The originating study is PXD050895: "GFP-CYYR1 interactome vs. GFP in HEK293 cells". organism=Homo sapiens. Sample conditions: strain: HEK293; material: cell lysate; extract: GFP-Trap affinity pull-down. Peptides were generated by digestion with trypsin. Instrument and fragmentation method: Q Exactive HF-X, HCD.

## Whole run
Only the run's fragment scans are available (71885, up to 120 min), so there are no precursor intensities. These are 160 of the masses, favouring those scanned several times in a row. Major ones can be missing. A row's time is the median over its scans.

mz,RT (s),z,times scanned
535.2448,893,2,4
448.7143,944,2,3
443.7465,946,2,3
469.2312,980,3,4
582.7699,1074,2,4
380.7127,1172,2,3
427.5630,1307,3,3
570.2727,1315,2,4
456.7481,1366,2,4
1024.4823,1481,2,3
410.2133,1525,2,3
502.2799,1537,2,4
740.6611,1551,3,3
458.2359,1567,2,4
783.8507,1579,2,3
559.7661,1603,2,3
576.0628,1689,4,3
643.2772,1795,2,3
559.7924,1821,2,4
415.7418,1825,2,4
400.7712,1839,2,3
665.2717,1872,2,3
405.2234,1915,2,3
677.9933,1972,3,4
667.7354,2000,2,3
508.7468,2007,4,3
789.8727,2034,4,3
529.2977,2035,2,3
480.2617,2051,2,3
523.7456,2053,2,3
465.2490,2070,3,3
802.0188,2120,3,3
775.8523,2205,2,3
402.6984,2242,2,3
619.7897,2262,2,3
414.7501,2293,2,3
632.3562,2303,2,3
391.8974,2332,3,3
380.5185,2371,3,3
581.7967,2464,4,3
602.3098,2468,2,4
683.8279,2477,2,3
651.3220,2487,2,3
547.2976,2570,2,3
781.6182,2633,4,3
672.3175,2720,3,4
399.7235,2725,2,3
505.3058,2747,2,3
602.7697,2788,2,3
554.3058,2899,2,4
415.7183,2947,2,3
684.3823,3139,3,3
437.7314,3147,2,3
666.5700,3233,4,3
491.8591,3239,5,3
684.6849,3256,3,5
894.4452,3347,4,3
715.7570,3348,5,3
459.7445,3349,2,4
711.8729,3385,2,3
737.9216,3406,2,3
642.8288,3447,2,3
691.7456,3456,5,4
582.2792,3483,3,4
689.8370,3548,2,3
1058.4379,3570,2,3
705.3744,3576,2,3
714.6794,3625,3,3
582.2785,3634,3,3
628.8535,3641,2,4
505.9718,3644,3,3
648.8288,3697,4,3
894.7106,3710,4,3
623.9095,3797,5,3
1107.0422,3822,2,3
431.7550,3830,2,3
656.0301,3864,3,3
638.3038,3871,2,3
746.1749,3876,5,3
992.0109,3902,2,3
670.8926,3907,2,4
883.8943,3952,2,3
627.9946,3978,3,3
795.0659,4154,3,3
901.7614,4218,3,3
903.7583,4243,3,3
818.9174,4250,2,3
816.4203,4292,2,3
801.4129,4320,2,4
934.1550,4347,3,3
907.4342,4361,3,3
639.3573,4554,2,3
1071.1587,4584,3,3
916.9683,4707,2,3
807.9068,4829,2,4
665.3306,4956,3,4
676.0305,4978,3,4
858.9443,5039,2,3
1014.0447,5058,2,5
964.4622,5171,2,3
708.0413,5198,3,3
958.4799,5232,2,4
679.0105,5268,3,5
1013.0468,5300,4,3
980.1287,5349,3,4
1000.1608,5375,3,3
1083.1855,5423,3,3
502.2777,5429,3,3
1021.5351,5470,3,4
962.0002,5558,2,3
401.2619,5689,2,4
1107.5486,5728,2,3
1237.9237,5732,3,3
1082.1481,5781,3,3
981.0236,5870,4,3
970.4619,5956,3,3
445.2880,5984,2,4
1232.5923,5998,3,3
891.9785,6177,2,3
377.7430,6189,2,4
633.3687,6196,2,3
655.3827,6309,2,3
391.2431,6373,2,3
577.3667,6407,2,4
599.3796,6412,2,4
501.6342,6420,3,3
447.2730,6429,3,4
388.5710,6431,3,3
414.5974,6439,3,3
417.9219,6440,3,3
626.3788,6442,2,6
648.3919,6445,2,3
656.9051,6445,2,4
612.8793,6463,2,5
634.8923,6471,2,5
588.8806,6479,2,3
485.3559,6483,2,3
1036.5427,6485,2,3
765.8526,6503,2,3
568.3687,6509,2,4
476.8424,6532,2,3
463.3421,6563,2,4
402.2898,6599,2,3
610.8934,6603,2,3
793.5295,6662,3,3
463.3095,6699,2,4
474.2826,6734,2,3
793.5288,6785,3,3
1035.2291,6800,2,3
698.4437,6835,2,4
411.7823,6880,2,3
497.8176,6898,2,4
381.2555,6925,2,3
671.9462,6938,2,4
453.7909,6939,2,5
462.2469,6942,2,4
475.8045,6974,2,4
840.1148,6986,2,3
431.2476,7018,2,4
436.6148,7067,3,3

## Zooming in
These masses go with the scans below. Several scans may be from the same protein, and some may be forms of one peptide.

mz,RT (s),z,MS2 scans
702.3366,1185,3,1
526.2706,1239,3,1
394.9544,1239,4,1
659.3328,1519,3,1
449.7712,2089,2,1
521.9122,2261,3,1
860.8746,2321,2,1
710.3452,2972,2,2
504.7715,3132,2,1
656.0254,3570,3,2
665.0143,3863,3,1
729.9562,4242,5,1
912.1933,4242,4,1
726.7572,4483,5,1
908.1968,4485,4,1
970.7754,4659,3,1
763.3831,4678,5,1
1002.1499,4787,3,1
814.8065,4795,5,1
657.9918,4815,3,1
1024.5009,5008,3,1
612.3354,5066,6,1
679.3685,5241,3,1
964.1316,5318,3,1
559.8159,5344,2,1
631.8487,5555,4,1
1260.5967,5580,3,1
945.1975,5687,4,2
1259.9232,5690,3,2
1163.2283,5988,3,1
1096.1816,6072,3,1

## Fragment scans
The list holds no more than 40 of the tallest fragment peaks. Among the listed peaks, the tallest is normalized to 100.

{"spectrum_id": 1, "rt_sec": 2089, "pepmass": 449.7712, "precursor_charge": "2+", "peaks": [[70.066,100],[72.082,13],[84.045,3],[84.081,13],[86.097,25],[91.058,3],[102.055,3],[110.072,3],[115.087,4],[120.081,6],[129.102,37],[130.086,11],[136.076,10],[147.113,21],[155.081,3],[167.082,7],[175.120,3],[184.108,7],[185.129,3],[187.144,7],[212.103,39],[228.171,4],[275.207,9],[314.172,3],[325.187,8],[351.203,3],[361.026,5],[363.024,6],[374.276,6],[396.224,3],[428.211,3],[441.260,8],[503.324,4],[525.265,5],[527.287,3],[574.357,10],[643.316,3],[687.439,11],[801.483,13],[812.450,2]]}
Possible sequences:
* PNLAEVKK (99%)
Protein: Protein deacetylase HDAC6 (HDAC6, Q9UBN7)
Marked peaks: y1 147.113, y2 275.207, y3 374.276, y4 503.324, y5 574.357, y6 687.439, y7 801.483, b2 212.103, b3 325.187, b4 396.224, b5 525.265, y1-H2O 129.102, y1-NH3 130.086, a2 184.108, parent-NH3++ 441.260, internal LA 185.129, internal VK 228.171, internal LAE 314.172, internal NLAE 428.211, immonium P 70.066, immonium V 72.082, immonium E-H2O 84.045, immonium K-NH3 84.081, immonium L/I 86.097, immonium E 102.055

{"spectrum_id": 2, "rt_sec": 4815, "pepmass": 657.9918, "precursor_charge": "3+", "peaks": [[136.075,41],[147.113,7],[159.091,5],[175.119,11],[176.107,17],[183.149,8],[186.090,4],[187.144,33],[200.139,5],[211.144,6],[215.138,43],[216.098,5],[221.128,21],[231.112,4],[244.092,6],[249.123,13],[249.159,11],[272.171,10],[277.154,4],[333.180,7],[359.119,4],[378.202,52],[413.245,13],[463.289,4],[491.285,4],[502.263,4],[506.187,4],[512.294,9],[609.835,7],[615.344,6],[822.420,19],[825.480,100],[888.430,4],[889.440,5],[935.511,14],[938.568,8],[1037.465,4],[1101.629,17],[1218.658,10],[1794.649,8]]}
Possible sequences:
* FTFDQDPSVLYFSIHR (90%)
Protein: Protein deacetylase HDAC6 (HDAC6, Q9UBN7)
Marked peaks: y1 175.119, y4 512.294, y6 822.420, y7 935.511, y10 1218.658, y10++ 609.835, b2 249.123, b9 1037.465, b2-H2O 231.112, a2 221.128, internal DQD 359.119, internal FDQD 506.187, immonium Y 136.075

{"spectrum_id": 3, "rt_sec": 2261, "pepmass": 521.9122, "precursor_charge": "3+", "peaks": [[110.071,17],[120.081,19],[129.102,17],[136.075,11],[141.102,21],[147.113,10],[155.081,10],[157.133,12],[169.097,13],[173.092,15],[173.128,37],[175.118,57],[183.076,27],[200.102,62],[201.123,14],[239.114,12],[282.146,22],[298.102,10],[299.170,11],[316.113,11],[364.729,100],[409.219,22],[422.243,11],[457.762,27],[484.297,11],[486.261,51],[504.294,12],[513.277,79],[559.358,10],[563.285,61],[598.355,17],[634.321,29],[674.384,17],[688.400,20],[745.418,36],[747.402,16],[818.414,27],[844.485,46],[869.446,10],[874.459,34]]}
Possible sequences: unknown
Several fragments fit a peptide of similar m/z: AQVADVVVSR, 2+, precursor 522.30. Ions: y1 175.118, b2 200.102, b3 299.170, y5 559.358, y6 674.384, y7 745.418, y8 844.485

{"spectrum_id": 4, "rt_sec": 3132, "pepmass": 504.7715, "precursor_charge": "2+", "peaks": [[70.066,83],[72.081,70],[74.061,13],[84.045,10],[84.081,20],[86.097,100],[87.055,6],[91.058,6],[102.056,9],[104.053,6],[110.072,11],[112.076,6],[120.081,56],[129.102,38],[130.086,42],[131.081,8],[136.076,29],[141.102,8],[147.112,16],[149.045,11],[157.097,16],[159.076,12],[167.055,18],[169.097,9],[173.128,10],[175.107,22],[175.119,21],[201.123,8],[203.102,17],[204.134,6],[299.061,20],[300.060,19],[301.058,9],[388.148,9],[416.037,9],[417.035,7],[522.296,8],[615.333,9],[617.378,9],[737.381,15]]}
Possible sequences:
* ASLSEIGFGK (90%)
Protein: Cyclin-dependent kinase 17 (CDK17, Q00537)
Marked peaks: y1 147.112, y2 204.134, y7 737.381, b2 159.076, y1-H2O 129.102, y1-NH3 130.086, a2 131.081, immonium E-H2O 84.045, immonium K-NH3 84.081, immonium L/I 86.097, immonium E 102.056, immonium F 120.081

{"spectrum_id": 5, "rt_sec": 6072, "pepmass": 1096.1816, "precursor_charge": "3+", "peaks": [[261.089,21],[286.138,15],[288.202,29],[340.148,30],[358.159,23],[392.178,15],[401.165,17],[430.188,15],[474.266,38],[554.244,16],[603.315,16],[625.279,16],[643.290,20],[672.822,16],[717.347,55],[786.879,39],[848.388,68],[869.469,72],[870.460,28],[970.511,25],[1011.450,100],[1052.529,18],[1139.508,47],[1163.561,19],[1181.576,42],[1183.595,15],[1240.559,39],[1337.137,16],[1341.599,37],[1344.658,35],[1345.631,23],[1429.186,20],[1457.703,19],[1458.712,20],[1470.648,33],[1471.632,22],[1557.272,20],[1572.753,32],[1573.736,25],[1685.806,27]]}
Possible sequences:
* EELMLVHSLEYIDLMETTQYMNEGELR (99%)
Protein: Protein deacetylase HDAC6 (HDAC6, Q9UBN7)
Marked peaks: y2 288.202, y4 474.266, y5 603.315, y6 717.347, y7 848.388, y8 1011.450, y9 1139.508, y10 1240.559, y11 1341.599, y12 1470.648, b9 1052.529, b10 1181.576, b11 1344.658, b11++ 672.822, b12 1457.703, b13 1572.753, b13++ 786.879, b10-H2O 1163.561, internal ME 261.089, internal YID 392.178, b12 13C 1458.712

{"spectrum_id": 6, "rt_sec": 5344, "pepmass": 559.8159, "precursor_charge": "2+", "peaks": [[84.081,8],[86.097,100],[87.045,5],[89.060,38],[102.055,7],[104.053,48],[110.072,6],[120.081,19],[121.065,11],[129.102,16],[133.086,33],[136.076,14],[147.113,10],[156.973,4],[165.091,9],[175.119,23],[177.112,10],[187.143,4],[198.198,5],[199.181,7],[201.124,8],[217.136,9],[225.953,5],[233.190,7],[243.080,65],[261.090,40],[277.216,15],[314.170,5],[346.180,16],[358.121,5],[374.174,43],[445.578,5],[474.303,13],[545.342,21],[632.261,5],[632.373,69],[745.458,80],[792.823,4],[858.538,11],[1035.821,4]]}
Possible sequences:
* [Acetyl]-SMILSASVIR (99%)
Protein: Vesicle-trafficking protein SEC22a (SEC22A, Q96IW7)
Marked peaks: y1 175.119, y4 474.303, y5 545.342, y6 632.373, y7 745.458, y8 858.538, b2 261.090, b3 374.174, b2-H2O 243.080, a1 102.055, a3 346.180, internal LS 201.124, immonium L/I 86.097, immonium M 104.053

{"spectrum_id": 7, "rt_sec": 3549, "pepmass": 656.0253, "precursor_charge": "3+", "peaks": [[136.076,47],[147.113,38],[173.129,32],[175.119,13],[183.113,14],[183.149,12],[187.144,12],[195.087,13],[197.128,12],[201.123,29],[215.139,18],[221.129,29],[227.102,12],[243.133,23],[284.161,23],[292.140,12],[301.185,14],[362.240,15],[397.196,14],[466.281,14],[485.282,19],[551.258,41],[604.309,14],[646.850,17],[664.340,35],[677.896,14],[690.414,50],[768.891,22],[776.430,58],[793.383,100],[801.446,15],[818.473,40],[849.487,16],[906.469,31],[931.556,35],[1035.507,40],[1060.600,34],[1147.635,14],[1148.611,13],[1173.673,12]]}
Possible sequences:
* HGVQELEIELQSQLSKK (99%)
Protein: Keratin, type I cytoskeletal 9 (KRT9, P35527) (or a close relative), a common contaminant
Marked peaks: y1 147.113, y3 362.240, y6 690.414, y7 818.473, y8 931.556, y8++ 466.281, y9 1060.600, y10 1173.673, b2 195.087, b5 551.258, b6 664.340, b7 793.383, b7++ 397.196, b8 906.469, b9 1035.507, y7-NH3 801.446, internal LS-CO 173.129, internal LS-H2O 183.113, internal LS 201.123, internal EL-CO 215.139, internal EL 243.133

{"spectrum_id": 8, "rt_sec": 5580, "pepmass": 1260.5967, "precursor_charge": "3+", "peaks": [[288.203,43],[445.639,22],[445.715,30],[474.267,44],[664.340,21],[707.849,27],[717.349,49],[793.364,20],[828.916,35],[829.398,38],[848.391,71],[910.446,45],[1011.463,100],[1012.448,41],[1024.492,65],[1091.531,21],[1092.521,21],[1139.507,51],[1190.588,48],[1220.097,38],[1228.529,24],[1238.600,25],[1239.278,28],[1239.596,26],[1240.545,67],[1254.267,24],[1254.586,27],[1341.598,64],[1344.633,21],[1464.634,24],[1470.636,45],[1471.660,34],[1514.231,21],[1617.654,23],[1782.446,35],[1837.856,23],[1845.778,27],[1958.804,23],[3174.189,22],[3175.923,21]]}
Possible sequences:
* FAEKEELMLVHSLEYIDLM[Oxidation]ETTQYMNEGELR via the M+2 peak (99%)
Protein: Protein deacetylase HDAC6 (HDAC6, Q9UBN7)
Marked peaks: y2 288.203, y4 474.267, y6 717.349, y7 848.391, y8 1011.463, y9 1139.507, y10 1240.545, y11 1341.598, y12 1470.636, y13 1617.654, y15 1845.778, b9 1091.531, b10 1190.588, b11++ 664.340, b12++ 707.849, b14++ 828.916, b15++ 910.446, b17++ 1024.492, y25-NH3++ 1514.231, b7-H2O 829.398, parent-NH3+++ 1254.267

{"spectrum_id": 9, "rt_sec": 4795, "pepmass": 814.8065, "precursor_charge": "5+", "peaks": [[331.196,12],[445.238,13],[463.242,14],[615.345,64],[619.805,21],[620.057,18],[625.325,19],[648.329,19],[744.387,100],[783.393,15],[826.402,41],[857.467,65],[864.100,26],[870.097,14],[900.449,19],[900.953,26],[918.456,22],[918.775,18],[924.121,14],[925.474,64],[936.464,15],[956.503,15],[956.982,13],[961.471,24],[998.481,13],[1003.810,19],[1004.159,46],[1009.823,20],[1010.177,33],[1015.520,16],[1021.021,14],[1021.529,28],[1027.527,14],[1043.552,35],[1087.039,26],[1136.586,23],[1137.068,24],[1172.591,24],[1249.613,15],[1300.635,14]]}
Possible sequences:
* QMEGIYADIPVRRPESSAHVQELYQEWLEGINSPK (60%)
Protein: Nuclear prelamin A recognition factor (NARF, Q9UHQ1), if the peptide is right
Marked peaks: y3 331.196, y4 445.238, y6 615.345, y7 744.387, y8 857.467, y9 1043.552, y10 1172.591, b24+++ 924.121, b26+++ 1009.823

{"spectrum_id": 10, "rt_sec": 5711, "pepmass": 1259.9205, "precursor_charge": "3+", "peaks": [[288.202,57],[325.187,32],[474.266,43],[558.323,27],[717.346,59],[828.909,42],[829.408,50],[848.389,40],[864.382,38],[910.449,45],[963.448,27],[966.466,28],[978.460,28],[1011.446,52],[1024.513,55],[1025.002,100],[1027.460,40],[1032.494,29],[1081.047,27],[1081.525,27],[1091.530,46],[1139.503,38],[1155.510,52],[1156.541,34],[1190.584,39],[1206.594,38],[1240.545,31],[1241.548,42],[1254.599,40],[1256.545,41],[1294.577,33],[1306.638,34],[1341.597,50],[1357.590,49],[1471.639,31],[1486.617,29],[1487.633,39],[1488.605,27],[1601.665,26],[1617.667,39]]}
Possible sequences:
* FAEKEELMLVHSLEYIDLMETTQYM[Oxidation]NEGELR (45%)
* FAEKEELMLVHSLEYIDLM[Oxidation]ETTQYMNEGELR (45%)
The doubt is over which residue is modified.
Protein: Protein deacetylase HDAC6 (HDAC6, Q9UBN7)
Marked peaks (best match): y2 288.202, y4 474.266, y6 717.346, y7 864.382, y8 1027.460, y9 1155.510, y10 1256.545, y11 1357.590, y12 1486.617, y13 1617.667, y21++ 1294.577, b8 978.460, b9 1091.530, b10 1190.584, b14++ 828.909, b15++ 910.449, b17++ 1024.513, b18++ 1081.047, y8-CH4SO 963.448, b7-H2O 829.408, y12 13C 1487.633

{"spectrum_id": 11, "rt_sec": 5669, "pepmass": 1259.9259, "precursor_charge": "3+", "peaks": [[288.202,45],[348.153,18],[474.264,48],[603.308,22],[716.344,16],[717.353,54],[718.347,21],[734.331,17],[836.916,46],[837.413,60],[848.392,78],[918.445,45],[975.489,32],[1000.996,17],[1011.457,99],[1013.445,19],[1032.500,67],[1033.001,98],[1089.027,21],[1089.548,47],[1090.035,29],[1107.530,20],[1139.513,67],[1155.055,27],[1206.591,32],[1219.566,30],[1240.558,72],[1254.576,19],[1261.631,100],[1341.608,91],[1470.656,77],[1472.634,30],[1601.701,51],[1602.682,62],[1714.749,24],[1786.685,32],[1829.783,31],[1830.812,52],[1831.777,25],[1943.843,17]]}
Compared with scan 5, the neutral mass is about 491.23 Da heavier. Shared peaks include scan 5's y5, y6, y7, y8, y9, y10, y11 and y12. Moved by the same mass, divided by the ion's charge: that scan's b11++ to 918.445 (b15++ here), b13++ to 1032.500 (b17++ here).
Possible sequences:
* FAEKEELM[Oxidation]LVHSLEYIDLMETTQYMNEGELR (99%)
Protein: Protein deacetylase HDAC6 (HDAC6, Q9UBN7)
Marked peaks: y2 288.202, y4 474.264, y5 603.308, y6 717.353, y7 848.392, y8 1011.457, y9 1139.513, y10 1240.558, y11 1341.608, y12 1470.656, y13 1601.701, y14 1714.749, y15 1829.783, b3 348.153, b6 734.331, b9 1107.530, b10 1206.591, b14++ 836.916, b15++ 918.445, b17++ 1032.500, b18++ 1089.027, b9-H2O 1089.548, b14++ 13C 837.413, b17++ 13C 1033.001

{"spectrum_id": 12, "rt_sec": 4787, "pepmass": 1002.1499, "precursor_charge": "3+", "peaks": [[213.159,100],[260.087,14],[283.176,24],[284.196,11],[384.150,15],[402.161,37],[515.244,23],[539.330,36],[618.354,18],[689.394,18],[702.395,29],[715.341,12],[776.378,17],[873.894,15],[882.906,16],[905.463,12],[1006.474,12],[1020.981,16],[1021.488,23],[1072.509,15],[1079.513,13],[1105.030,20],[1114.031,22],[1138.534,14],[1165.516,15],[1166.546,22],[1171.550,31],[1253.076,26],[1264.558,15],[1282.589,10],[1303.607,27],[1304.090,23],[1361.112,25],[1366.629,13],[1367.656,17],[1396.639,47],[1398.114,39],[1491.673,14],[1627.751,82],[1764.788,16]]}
Possible sequences:
* VLADTYDSVYLHPNSYSCACLASGSVLR (90%)
Protein: Protein deacetylase HDAC6 (HDAC6, Q9UBN7)
Marked peaks: y6 618.354, y7 689.394, y12 1166.546, y16 1627.751, y17 1764.788, y17++ 882.906, y19++ 1020.981, y21++ 1114.031, y22++ 1171.550, y23++ 1253.076, y24++ 1303.607, y25++ 1361.112, y26++ 1396.639, b2 213.159, b3 284.196, y17-H2O++ 873.894, y21-H2O++ 1105.030, y19++ 13C 1021.488

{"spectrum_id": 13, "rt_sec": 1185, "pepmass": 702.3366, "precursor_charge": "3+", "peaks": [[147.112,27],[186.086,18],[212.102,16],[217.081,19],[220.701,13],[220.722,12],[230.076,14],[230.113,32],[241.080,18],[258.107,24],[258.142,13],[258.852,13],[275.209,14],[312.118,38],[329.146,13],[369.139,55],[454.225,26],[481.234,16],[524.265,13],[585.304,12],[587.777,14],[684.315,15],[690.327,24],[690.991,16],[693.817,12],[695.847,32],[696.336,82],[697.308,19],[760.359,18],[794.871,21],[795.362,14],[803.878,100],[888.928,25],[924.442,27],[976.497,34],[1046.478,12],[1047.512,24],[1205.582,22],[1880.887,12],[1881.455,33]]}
Possible sequences:
* QEAGISEGQGTAGEEEEKKK (99%)
Protein: Density-regulated protein (DENR, O43583)
Marked peaks: y1 147.112, y2 275.209, y8 976.497, y9 1047.512, y9++ 524.265, y11 1205.582, y13++ 695.847, y14++ 760.359, y15++ 803.878, y17++ 888.928, y18++ 924.442, b2 258.107, b3 329.146, y15-H2O++ 794.871, y15-NH3++ 795.362, b2-NH3 241.080, b3-NH3 312.118, b4-NH3 369.139, b5-H2O 481.234, b7-H2O 697.308, a2 230.113, parent-H2O+++ 696.336, internal GQ 186.086, internal SE 217.081, internal EK 258.142

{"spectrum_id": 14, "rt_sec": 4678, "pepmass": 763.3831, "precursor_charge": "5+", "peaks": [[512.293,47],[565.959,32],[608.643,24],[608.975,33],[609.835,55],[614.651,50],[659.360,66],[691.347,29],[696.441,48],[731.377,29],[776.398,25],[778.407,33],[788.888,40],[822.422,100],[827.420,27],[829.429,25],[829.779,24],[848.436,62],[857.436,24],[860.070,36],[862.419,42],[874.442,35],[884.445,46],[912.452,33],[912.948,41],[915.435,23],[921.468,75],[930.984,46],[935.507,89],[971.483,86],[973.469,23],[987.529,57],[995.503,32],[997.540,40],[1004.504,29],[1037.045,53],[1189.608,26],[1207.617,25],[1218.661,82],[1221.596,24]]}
Against scan 2, the neutral mass is about 1840.93 Da heavier. Shared peaks include scan 2's y4, y6, y7, y10 and y10++.
Possible sequences:
* RVLIVDWDVHHGQGTQFTFDQDPSVLYFSIHR (90%)
Protein: Protein deacetylase HDAC6 (HDAC6, Q9UBN7)
Marked peaks: y4 512.293, y5 659.360, y6 822.422, y7 935.507, y10 1218.661, y10++ 609.835, y12++ 731.377, y13++ 788.888, y14++ 862.419, y15++ 912.948, y15+++ 608.975, b6 696.441, b8 997.540, b13++ 778.407, b15++ 857.436, b16++ 921.468, b16+++ 614.651, b15-H2O++ 848.436

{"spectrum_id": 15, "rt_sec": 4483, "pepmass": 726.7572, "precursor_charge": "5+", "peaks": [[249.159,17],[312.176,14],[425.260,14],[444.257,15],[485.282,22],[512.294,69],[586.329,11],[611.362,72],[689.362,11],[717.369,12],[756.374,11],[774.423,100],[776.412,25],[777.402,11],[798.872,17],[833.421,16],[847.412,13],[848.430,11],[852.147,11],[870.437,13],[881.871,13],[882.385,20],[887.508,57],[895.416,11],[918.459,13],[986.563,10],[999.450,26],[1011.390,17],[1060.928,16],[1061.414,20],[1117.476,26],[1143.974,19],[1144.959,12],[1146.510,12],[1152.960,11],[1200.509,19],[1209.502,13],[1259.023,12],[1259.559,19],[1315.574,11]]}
Possible sequences:
* ILIVDWDVHHGNGTQHMFEDDPSVLYVSLHR (60%)
Protein: Protein deacetylase HDAC6 (HDAC6, Q9UBN7), if the peptide is right
Marked peaks: y2 312.176, y3 425.260, y4 512.294, y5 611.362, y6 774.423, y7 887.508, y7++ 444.257, y8 986.563, y8-NH3++ 485.282, y13-H2O++ 756.374

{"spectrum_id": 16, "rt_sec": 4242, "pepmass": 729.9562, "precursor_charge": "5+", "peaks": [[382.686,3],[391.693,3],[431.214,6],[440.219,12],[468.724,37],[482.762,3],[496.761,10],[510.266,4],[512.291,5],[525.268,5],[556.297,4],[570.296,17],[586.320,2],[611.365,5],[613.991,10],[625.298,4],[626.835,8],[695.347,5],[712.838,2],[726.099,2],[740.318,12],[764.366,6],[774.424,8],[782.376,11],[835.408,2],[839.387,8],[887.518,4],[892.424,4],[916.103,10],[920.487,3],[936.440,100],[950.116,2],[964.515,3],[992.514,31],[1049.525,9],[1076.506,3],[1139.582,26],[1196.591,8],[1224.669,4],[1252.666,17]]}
Possible sequences:
* ILIVDWDVHHGNGTQHM[Oxidation]FEDDPSVLYVSLHR (60%)
Protein: Protein deacetylase HDAC6 (HDAC6, Q9UBN7), if the peptide is right
Marked peaks: y4 512.291, y5 611.365, y6 774.424, y7 887.518

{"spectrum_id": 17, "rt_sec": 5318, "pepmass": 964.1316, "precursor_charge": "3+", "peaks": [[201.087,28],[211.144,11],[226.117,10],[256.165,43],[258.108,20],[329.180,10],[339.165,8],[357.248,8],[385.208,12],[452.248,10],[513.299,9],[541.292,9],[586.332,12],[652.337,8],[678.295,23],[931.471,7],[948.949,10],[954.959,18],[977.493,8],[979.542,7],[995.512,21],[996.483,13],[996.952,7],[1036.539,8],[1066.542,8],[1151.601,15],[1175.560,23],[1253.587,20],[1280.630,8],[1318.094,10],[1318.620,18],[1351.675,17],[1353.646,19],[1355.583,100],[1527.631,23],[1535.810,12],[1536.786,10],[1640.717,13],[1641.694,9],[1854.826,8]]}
Possible sequences:
* ALAEGVSASLHTLLGDPCPM[Oxidation]LE[Dehydrated]SPGAPCR (20%)
* ALAEGVSASLHTLLGDPCPM[Oxidation]LES[Dehydrated]PGAPCR (15%)
The doubt is over which residue is modified.
Protein: Protein deacetylase HDAC6 (HDAC6, Q9UBN7), if the peptide is right
Marked peaks (best match): y13 1355.583, y13++ 678.295, y15 1527.631, y16 1640.717, y18 1854.826, y23++ 1175.560, y25++ 1253.587, y26++ 1318.094, y27++ 1353.646, b3 256.165, b4 385.208, b6 541.292, b11 1036.539, b16 1535.810, a6 513.299, internal AE 201.087, internal PGA 226.117, internal AEG 258.108

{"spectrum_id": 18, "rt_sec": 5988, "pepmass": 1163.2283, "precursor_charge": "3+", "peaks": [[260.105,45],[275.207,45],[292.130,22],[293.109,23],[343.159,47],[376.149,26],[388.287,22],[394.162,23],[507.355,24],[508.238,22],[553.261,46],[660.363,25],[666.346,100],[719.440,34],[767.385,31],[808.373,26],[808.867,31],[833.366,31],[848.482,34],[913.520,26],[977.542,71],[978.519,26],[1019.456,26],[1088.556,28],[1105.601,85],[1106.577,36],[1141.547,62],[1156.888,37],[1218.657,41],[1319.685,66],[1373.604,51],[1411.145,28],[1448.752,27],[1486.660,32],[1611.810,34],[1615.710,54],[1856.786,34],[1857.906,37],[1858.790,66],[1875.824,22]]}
Possible sequences:
* QVLDNLTMEKSDLEMQ[Deamidated]YETLQEELM[Oxidation]ALKK (30%)
* Q[Deamidated]VLDNLTMEKSDLEMQYETLQEELM[Oxidation]ALKK (20%)
* QVLDNLTMEKSDLEMQYETLQEELM[Oxidation]ALKK via the M+1 peak (20%)
* QVLDN[Deamidated]LTMEKSDLEMQYETLQEELM[Oxidation]ALKK (15%)
Protein: Keratin, type I cytoskeletal 9 (KRT9, P35527) (or a close relative), a common contaminant, if the peptide is right
Marked peaks (best match): y2 275.207, y3 388.287, y6 719.440, y7 848.482, y8 977.542, y9 1105.601, y10 1218.657, y11 1319.685, y11++ 660.363, y12 1448.752, y13 1611.810, y8-CH4SO 913.520, y9-NH3 1088.556, b5-NH3 553.261, b6-NH3 666.346, b7-NH3 767.385, internal Q[Deamidated]Y 293.109, internal LDN 343.159

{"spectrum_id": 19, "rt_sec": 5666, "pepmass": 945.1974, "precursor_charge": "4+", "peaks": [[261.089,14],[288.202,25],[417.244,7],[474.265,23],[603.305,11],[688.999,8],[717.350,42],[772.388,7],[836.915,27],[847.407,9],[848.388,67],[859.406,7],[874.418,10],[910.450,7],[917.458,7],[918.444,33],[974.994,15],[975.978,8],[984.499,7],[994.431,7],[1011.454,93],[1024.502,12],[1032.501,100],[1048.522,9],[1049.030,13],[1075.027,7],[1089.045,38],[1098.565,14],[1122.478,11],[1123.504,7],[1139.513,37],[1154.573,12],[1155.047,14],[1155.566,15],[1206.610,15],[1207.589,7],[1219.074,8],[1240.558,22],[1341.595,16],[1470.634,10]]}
Same neutral mass as scan 11, at another charge and at about the same time. Recurring here: scan 11's y5, y6, y7, y8, y9, y10, y11 and y12.
Possible sequences:
* FAEKEELM[Oxidation]LVHSLEYIDLMETTQYMNEGELR (99%)
Protein: Protein deacetylase HDAC6 (HDAC6, Q9UBN7)
Marked peaks: y2 288.202, y3 417.244, y4 474.265, y5 603.305, y6 717.350, y7 848.388, y8 1011.454, y9 1139.513, y10 1240.558, y11 1341.595, y12 1470.634, b7 847.407, b10 1206.610, b13++ 772.388, b14++ 836.915, b15++ 918.444, b16++ 974.994, b17++ 1032.501, b18++ 1089.045, b19++ 1154.573, b20++ 1219.074, y8-NH3 994.431, y9-NH3 1122.478, internal ME 261.089

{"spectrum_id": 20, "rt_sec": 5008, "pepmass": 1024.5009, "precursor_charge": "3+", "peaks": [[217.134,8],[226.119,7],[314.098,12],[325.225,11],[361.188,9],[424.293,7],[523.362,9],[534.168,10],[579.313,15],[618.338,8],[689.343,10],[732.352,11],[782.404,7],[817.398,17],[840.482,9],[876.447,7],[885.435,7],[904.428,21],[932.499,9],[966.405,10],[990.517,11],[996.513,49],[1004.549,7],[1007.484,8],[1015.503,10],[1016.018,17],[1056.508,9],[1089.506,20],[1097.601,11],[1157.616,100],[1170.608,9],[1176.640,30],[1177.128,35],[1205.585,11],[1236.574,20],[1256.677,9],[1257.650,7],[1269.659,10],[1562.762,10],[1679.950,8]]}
Possible sequences:
* DSEDSWGTWEAQPVKVVPQVETVDTLR (90%)
Protein: Mitogen-activated protein kinase kinase kinase 4 (MAP3K4, Q9Y6R4)
Marked peaks: y8 932.499, y10 1157.616, y10++ 579.313, y11 1256.677, y15 1679.950, y15++ 840.482, y18++ 1004.549, y19++ 1097.601, y21++ 1176.640, y22++ 1269.659, b5 534.168, b3-H2O 314.098, internal PVKV 424.293

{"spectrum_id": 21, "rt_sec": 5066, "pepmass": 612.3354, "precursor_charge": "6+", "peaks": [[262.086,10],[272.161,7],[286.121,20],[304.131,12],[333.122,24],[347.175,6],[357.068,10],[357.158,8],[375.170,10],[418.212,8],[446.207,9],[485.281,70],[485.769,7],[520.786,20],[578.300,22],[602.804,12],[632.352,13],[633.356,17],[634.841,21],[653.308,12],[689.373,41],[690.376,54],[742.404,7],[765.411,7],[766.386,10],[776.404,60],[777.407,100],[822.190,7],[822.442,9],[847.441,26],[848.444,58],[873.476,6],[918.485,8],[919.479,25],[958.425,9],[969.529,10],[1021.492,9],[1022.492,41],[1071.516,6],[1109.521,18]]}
Possible sequences: unidentified

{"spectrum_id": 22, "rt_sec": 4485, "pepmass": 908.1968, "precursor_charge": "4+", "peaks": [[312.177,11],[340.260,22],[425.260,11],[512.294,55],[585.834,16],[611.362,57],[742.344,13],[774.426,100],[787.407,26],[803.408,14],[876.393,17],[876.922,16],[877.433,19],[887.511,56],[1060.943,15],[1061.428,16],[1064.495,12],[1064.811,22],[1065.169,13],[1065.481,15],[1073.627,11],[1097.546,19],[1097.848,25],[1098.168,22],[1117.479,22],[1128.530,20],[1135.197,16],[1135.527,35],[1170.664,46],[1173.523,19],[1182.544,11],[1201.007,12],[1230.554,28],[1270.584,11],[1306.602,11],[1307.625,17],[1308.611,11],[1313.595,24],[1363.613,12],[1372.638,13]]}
Possible sequences:
* ILIVDWDVHHGNGTQHMFEDDPSVLYVSLHR (90%)
Protein: Protein deacetylase HDAC6 (HDAC6, Q9UBN7)
Marked peaks: y2 312.177, y3 425.260, y4 512.294, y5 611.362, y6 774.426, y7 887.511, y10 1170.664, y10++ 585.834, y29+++ 1135.197, b3 340.260, b21++ 1230.554, b23-H2O++ 1313.595, b24-NH3++ 1363.613, y29+++ 13C 1135.527

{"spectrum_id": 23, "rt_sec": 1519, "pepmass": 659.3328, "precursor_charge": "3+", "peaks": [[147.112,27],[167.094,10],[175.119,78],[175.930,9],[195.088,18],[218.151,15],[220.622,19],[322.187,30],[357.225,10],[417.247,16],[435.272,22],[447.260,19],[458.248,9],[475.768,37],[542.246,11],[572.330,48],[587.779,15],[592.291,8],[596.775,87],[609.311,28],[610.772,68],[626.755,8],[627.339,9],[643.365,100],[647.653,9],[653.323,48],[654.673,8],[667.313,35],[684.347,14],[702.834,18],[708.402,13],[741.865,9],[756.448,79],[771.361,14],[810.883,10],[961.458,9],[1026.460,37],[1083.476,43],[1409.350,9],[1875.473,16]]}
Possible sequences:
* VTRHDGASSDGHLAHIFR (99%)
Protein: Nuclear prelamin A recognition factor (NARF, Q9UHQ1)
Marked peaks: y1 175.119, y2 322.187, y3 435.272, y4 572.330, y5 643.365, y6 756.448, y7++ 447.260, y8++ 475.768, y13++ 684.347, y14++ 741.865, b3 357.225, b5 609.311, b10 1026.460, b11 1083.476, b11++ 542.246, b12++ 610.772, b13++ 667.313, b14++ 702.834, b15++ 771.361, b5-NH3 592.291, parent-H2O+++ 653.323, internal GH-CO 167.094, internal GH 195.088

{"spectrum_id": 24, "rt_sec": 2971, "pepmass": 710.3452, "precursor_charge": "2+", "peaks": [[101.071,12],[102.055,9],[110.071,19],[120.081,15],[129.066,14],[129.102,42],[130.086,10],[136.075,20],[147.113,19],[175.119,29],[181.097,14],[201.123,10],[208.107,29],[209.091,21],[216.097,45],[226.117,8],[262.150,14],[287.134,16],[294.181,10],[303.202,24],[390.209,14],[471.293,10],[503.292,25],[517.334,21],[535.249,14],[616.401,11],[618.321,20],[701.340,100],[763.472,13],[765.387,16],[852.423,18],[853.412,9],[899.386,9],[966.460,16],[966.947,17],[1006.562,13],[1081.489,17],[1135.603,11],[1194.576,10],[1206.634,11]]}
Possible sequences:
* QPIDNSFDIQSR (99%)
Protein: Mitogen-activated protein kinase kinase kinase 4 (MAP3K4, Q9Y6R4)
Marked peaks: y1 175.119, y2 262.150, y3 390.209, y4 503.292, y5 618.321, y6 765.387, y7 852.423, y8 966.460, y9 1081.489, y10 1194.576, b2 226.117, b2-H2O 208.107, b2-NH3 209.091, b8-H2O 899.386, a1 101.071, parent-H2O++ 701.340, internal QS 216.097, immonium F 120.081

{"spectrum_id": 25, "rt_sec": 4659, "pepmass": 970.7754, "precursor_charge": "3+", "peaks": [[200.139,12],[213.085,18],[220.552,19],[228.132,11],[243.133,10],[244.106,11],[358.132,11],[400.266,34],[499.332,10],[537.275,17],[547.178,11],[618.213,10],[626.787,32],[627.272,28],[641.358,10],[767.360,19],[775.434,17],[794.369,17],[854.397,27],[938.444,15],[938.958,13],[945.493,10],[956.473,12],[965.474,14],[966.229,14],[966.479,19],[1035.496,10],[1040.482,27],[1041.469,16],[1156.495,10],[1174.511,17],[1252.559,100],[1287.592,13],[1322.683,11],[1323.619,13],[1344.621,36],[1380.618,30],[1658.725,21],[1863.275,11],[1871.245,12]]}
Possible sequences:
* LERLESEDDSLGWGAPDWSTEAGFSR (90%)
Protein: Mitogen-activated protein kinase kinase kinase 4 (MAP3K4, Q9Y6R4)
Marked peaks: y5 537.275, y7 767.360, y8 854.397, y9 1040.482, y11 1252.559, y11++ 626.787, y12 1323.619, y13 1380.618, b2 243.133, b5 641.358, b10 1174.511, b11 1287.592, b12 1344.621, b14++ 794.369, b10-H2O 1156.495, internal PD 213.085, internal GW 244.106

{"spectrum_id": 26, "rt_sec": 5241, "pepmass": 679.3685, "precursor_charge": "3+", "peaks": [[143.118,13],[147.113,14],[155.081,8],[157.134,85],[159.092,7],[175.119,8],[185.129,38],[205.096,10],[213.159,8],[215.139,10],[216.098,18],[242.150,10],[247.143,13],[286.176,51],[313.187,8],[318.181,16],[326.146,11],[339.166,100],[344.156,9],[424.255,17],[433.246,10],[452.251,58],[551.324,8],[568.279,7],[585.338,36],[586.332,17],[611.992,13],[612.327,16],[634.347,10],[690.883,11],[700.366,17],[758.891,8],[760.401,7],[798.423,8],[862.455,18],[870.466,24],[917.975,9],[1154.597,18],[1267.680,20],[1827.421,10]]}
Possible sequences:
* ALQGASQIIAEIRETHLW (90%)
Protein: Dynamin-1-like protein (DNM1L, O00429)
Marked peaks: y1 205.096, y2 318.181, y9 1154.597, y10 1267.680, y10++ 634.347, y11++ 690.883, y13++ 798.423, y15++ 862.455, b2 185.129, b3 313.187, y16-NH3++ 917.975, a2 157.134, internal GAS 216.098, internal QGAS 344.156, immonium W 159.092

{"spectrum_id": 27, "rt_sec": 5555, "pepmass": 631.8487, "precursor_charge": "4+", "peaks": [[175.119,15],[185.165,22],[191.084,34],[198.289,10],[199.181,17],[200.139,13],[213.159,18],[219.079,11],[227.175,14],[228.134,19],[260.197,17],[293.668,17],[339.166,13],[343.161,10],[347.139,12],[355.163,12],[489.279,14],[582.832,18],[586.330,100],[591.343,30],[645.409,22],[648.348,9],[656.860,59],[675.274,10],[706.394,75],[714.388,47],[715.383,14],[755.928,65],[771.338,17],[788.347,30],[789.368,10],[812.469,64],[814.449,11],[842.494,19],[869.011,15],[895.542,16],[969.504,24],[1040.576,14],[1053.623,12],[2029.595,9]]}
Possible sequences:
* SMQVDNLLLVVMQSAHLTIQRK (99%)
Protein: Mitogen-activated protein kinase kinase kinase 4 (MAP3K4, Q9Y6R4)
Marked peaks: y5 645.409, y7 895.542, y9 1053.623, y10++ 591.343, y11++ 656.860, y12++ 706.394, y13++ 755.928, y14++ 812.469, y15++ 869.011, b2 219.079, b3 347.139, b6 675.274, y10-NH3++ 582.832, y11-NH3++ 648.348, b7-NH3 771.338, a2 191.084, internal LV-CO 185.165, internal LL-CO 199.181, internal QV-CO 200.139, internal LV 213.159, internal LL 227.175, internal QV 228.134, internal QVD 343.161

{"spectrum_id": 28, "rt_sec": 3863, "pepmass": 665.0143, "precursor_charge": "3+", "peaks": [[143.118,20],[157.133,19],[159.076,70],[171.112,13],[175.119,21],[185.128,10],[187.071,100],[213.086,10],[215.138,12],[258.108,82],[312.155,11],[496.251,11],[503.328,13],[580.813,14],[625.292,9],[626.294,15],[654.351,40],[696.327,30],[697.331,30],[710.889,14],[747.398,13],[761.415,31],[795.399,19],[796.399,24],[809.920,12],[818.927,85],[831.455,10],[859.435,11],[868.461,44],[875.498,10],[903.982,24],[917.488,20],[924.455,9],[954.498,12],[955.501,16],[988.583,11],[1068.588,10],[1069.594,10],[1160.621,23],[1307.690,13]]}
Possible sequences:
* DAAVDTLFGDLKEDKVTR (99%)
Protein: Nuclear prelamin A recognition factor (NARF, Q9UHQ1)
Marked peaks: y1 175.119, y4 503.328, y6 747.398, y7 875.498, y8 988.583, y10 1160.621, y10++ 580.813, y11 1307.690, y11++ 654.351, y12++ 710.889, y13++ 761.415, y14++ 818.927, y15++ 868.461, y16++ 903.982, b2 187.071, b3 258.108, b16++ 859.435, y14-H2O++ 809.920, a2 159.076, internal AV-CO 143.118, internal AV 171.112, internal TL 215.138
Probably mixed in: ASGDSARPVLLQVAESAYR, 3+, precursor 664.02. Ions: y4 496.251, y5 625.292, y6 696.327, y7 795.399, b10 954.498

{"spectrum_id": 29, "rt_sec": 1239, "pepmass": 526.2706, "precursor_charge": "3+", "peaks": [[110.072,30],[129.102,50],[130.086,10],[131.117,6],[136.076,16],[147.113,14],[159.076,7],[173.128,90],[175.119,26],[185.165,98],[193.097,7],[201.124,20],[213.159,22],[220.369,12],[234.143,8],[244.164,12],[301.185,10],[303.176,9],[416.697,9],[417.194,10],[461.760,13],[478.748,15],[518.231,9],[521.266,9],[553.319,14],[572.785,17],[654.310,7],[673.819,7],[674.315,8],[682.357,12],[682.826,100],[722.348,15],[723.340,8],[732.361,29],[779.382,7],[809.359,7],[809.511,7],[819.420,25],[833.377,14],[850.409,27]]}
Possible sequences:
* IVGYSTHHEHLQR (99%)
Protein: Mitogen-activated protein kinase kinase kinase 4 (MAP3K4, Q9Y6R4)
Marked peaks: y1 175.119, y2 303.176, y4 553.319, y5 682.357, y6 819.420, y7++ 478.748, y9++ 572.785, y10++ 654.310, y11++ 682.826, y12++ 732.361, b2 213.159, y11-H2O++ 673.819, y11-NH3++ 674.315, a2 185.165, immonium H 110.072, immonium Y 136.076

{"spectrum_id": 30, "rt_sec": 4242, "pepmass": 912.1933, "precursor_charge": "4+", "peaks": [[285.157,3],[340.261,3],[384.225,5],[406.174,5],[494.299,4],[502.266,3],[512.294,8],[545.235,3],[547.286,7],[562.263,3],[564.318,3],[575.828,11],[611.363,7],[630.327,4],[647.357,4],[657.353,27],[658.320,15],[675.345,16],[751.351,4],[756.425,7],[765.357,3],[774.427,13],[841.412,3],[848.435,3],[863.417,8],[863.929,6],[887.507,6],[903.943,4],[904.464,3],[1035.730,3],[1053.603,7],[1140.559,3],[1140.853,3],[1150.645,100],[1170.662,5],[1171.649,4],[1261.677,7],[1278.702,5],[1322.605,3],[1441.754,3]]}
Compared with scan 22, the neutral mass is about 15.99 Da heavier. Shared peaks include scan 22's b3, y4, y5, y6, y7 and y10.
Possible sequences:
* ILIVDWDVHHGNGTQHM[Oxidation]FEDDPSVLYVSLHR (60%)
Protein: Protein deacetylase HDAC6 (HDAC6, Q9UBN7), if the peptide is right
Marked peaks: y4 512.294, y5 611.363, y6 774.427, y7 887.507, y10 1170.662, b3 340.261

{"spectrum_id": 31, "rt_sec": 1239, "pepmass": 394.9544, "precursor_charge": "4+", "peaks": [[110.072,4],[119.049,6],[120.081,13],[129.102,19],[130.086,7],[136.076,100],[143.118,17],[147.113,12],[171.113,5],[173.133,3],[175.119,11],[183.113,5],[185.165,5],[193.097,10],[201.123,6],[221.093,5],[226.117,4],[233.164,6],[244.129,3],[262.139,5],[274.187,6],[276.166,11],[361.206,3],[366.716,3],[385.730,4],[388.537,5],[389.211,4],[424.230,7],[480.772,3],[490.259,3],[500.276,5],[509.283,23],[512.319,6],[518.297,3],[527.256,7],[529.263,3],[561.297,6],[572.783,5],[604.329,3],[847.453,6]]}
Possible sequences:
* IVGYSTHHEHLQR (90%)
Protein: Mitogen-activated protein kinase kinase kinase 4 (MAP3K4, Q9Y6R4)
Marked peaks: y1 175.119, y8++ 529.263, y9++ 572.783, a2 185.165, immonium H 110.072, immonium Y 136.076

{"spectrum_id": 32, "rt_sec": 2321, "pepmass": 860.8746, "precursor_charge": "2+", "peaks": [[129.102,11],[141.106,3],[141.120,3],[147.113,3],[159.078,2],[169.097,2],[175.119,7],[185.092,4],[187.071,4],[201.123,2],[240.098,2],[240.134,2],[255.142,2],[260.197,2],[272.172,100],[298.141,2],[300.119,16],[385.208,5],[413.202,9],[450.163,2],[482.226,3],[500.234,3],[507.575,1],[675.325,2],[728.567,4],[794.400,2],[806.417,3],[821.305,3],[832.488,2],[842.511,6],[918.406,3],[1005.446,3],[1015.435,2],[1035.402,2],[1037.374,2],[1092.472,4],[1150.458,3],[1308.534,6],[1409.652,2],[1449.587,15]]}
Possible sequences:
* [Acetyl]-AADISESSGADCKGDPR (99%)
Protein: Density-regulated protein (DENR, O43583)
Marked peaks: y1 175.119, y2 272.172, y6 675.325, y9 918.406, y10 1005.446, y11 1092.472, y13 1308.534, b2 185.092, b3 300.119, b4 413.202, b5 500.234, b15 1449.587, y2-NH3 255.142, b5-H2O 482.226, a4 385.208, internal AD-CO 159.078, internal AD 187.071, internal IS 201.123

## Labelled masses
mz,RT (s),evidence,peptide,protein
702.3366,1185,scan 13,QEAGISEGQGTAGEEEEKKK,DENR
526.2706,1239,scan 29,IVGYSTHHEHLQR,MAP3K4
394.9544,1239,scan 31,IVGYSTHHEHLQR,MAP3K4
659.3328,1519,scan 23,VTRHDGASSDGHLAHIFR,NARF
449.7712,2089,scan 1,PNLAEVKK,HDAC6
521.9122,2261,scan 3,not assigned,-
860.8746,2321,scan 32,[Acetyl]-AADISESSGADCKGDPR,DENR
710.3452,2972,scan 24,QPIDNSFDIQSR,MAP3K4
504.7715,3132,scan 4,ASLSEIGFGK,CDK17
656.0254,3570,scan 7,HGVQELEIELQSQLSKK,"KRT9 (or a close relative), a contaminant"
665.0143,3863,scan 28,DAAVDTLFGDLKEDKVTR,NARF
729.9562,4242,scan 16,ILIVDWDVHHGNGTQHM[Oxidation]FEDDPSVLYVSLHR (uncertain),"HDAC6, if the peptide is right"
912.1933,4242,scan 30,ILIVDWDVHHGNGTQHM[Oxidation]FEDDPSVLYVSLHR (uncertain),"HDAC6, if the peptide is right"
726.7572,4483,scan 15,ILIVDWDVHHGNGTQHMFEDDPSVLYVSLHR (uncertain),"HDAC6, if the peptide is right"
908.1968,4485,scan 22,ILIVDWDVHHGNGTQHMFEDDPSVLYVSLHR,HDAC6
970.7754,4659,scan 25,LERLESEDDSLGWGAPDWSTEAGFSR,MAP3K4
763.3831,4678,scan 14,RVLIVDWDVHHGQGTQFTFDQDPSVLYFSIHR,HDAC6
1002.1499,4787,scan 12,VLADTYDSVYLHPNSYSCACLASGSVLR,HDAC6
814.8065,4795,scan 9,QMEGIYADIPVRRPESSAHVQELYQEWLEGINSPK (uncertain),"NARF, if the peptide is right"
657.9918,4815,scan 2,FTFDQDPSVLYFSIHR,HDAC6
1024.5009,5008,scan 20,DSEDSWGTWEAQPVKVVPQVETVDTLR,MAP3K4
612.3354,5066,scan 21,not assigned,-
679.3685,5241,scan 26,ALQGASQIIAEIRETHLW,DNM1L
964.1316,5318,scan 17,ALAEGVSASLHTLLGDPCPM[Oxidation]LE[Dehydrated]SPGAPCR (only a guess),"HDAC6, if the peptide is right"
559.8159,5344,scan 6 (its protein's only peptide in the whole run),[Acetyl]-SMILSASVIR,SEC22A (rests on one peptide)
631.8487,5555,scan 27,SMQVDNLLLVVMQSAHLTIQRK,MAP3K4
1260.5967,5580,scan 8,FAEKEELMLVHSLEYIDLM[Oxidation]ETTQYMNEGELR via the M+2 peak,HDAC6
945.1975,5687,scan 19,FAEKEELM[Oxidation]LVHSLEYIDLMETTQYMNEGELR,HDAC6
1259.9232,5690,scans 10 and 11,FAEKEELM[Oxidation]LVHSLEYIDLMETTQYMNEGELR,HDAC6
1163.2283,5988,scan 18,QVLDNLTMEKSDLEMQ[Deamidated]YETLQEELM[Oxidation]ALKK (only a guess),"KRT9 (or a close relative), a contaminant, if the peptide is right"
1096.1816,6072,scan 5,EELMLVHSLEYIDLMETTQYMNEGELR,HDAC6

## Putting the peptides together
- Scans 1, 2, 5, 8, 10, 11, 12, 14, 19 and 22: 7 peptides of Protein deacetylase HDAC6 (HDAC6, Q9UBN7). These scans cover residues 45-52, 135-193, 246-277 and 643-673 of its 1215 residues. Scans 15, 16, 17 and 30 may belong here too.
- Scans 13 and 32: 2 peptides of Density-regulated protein (DENR, O43583). These scans cover residues 2-18 and 76-95 of its 198 residues.
- Scans 20, 24, 25, 27, 29 and 31: 5 peptides of Mitogen-activated protein kinase kinase kinase 4 (MAP3K4, Q9Y6R4). These scans cover residues 334-346, 476-487, 494-519 and 912-960 of its 1608 residues.
- Scans 23 and 28: 2 peptides of Nuclear prelamin A recognition factor (NARF, Q9UHQ1). These scans cover residues 272-304 of its 456 residues. Scan 9 may belong here too.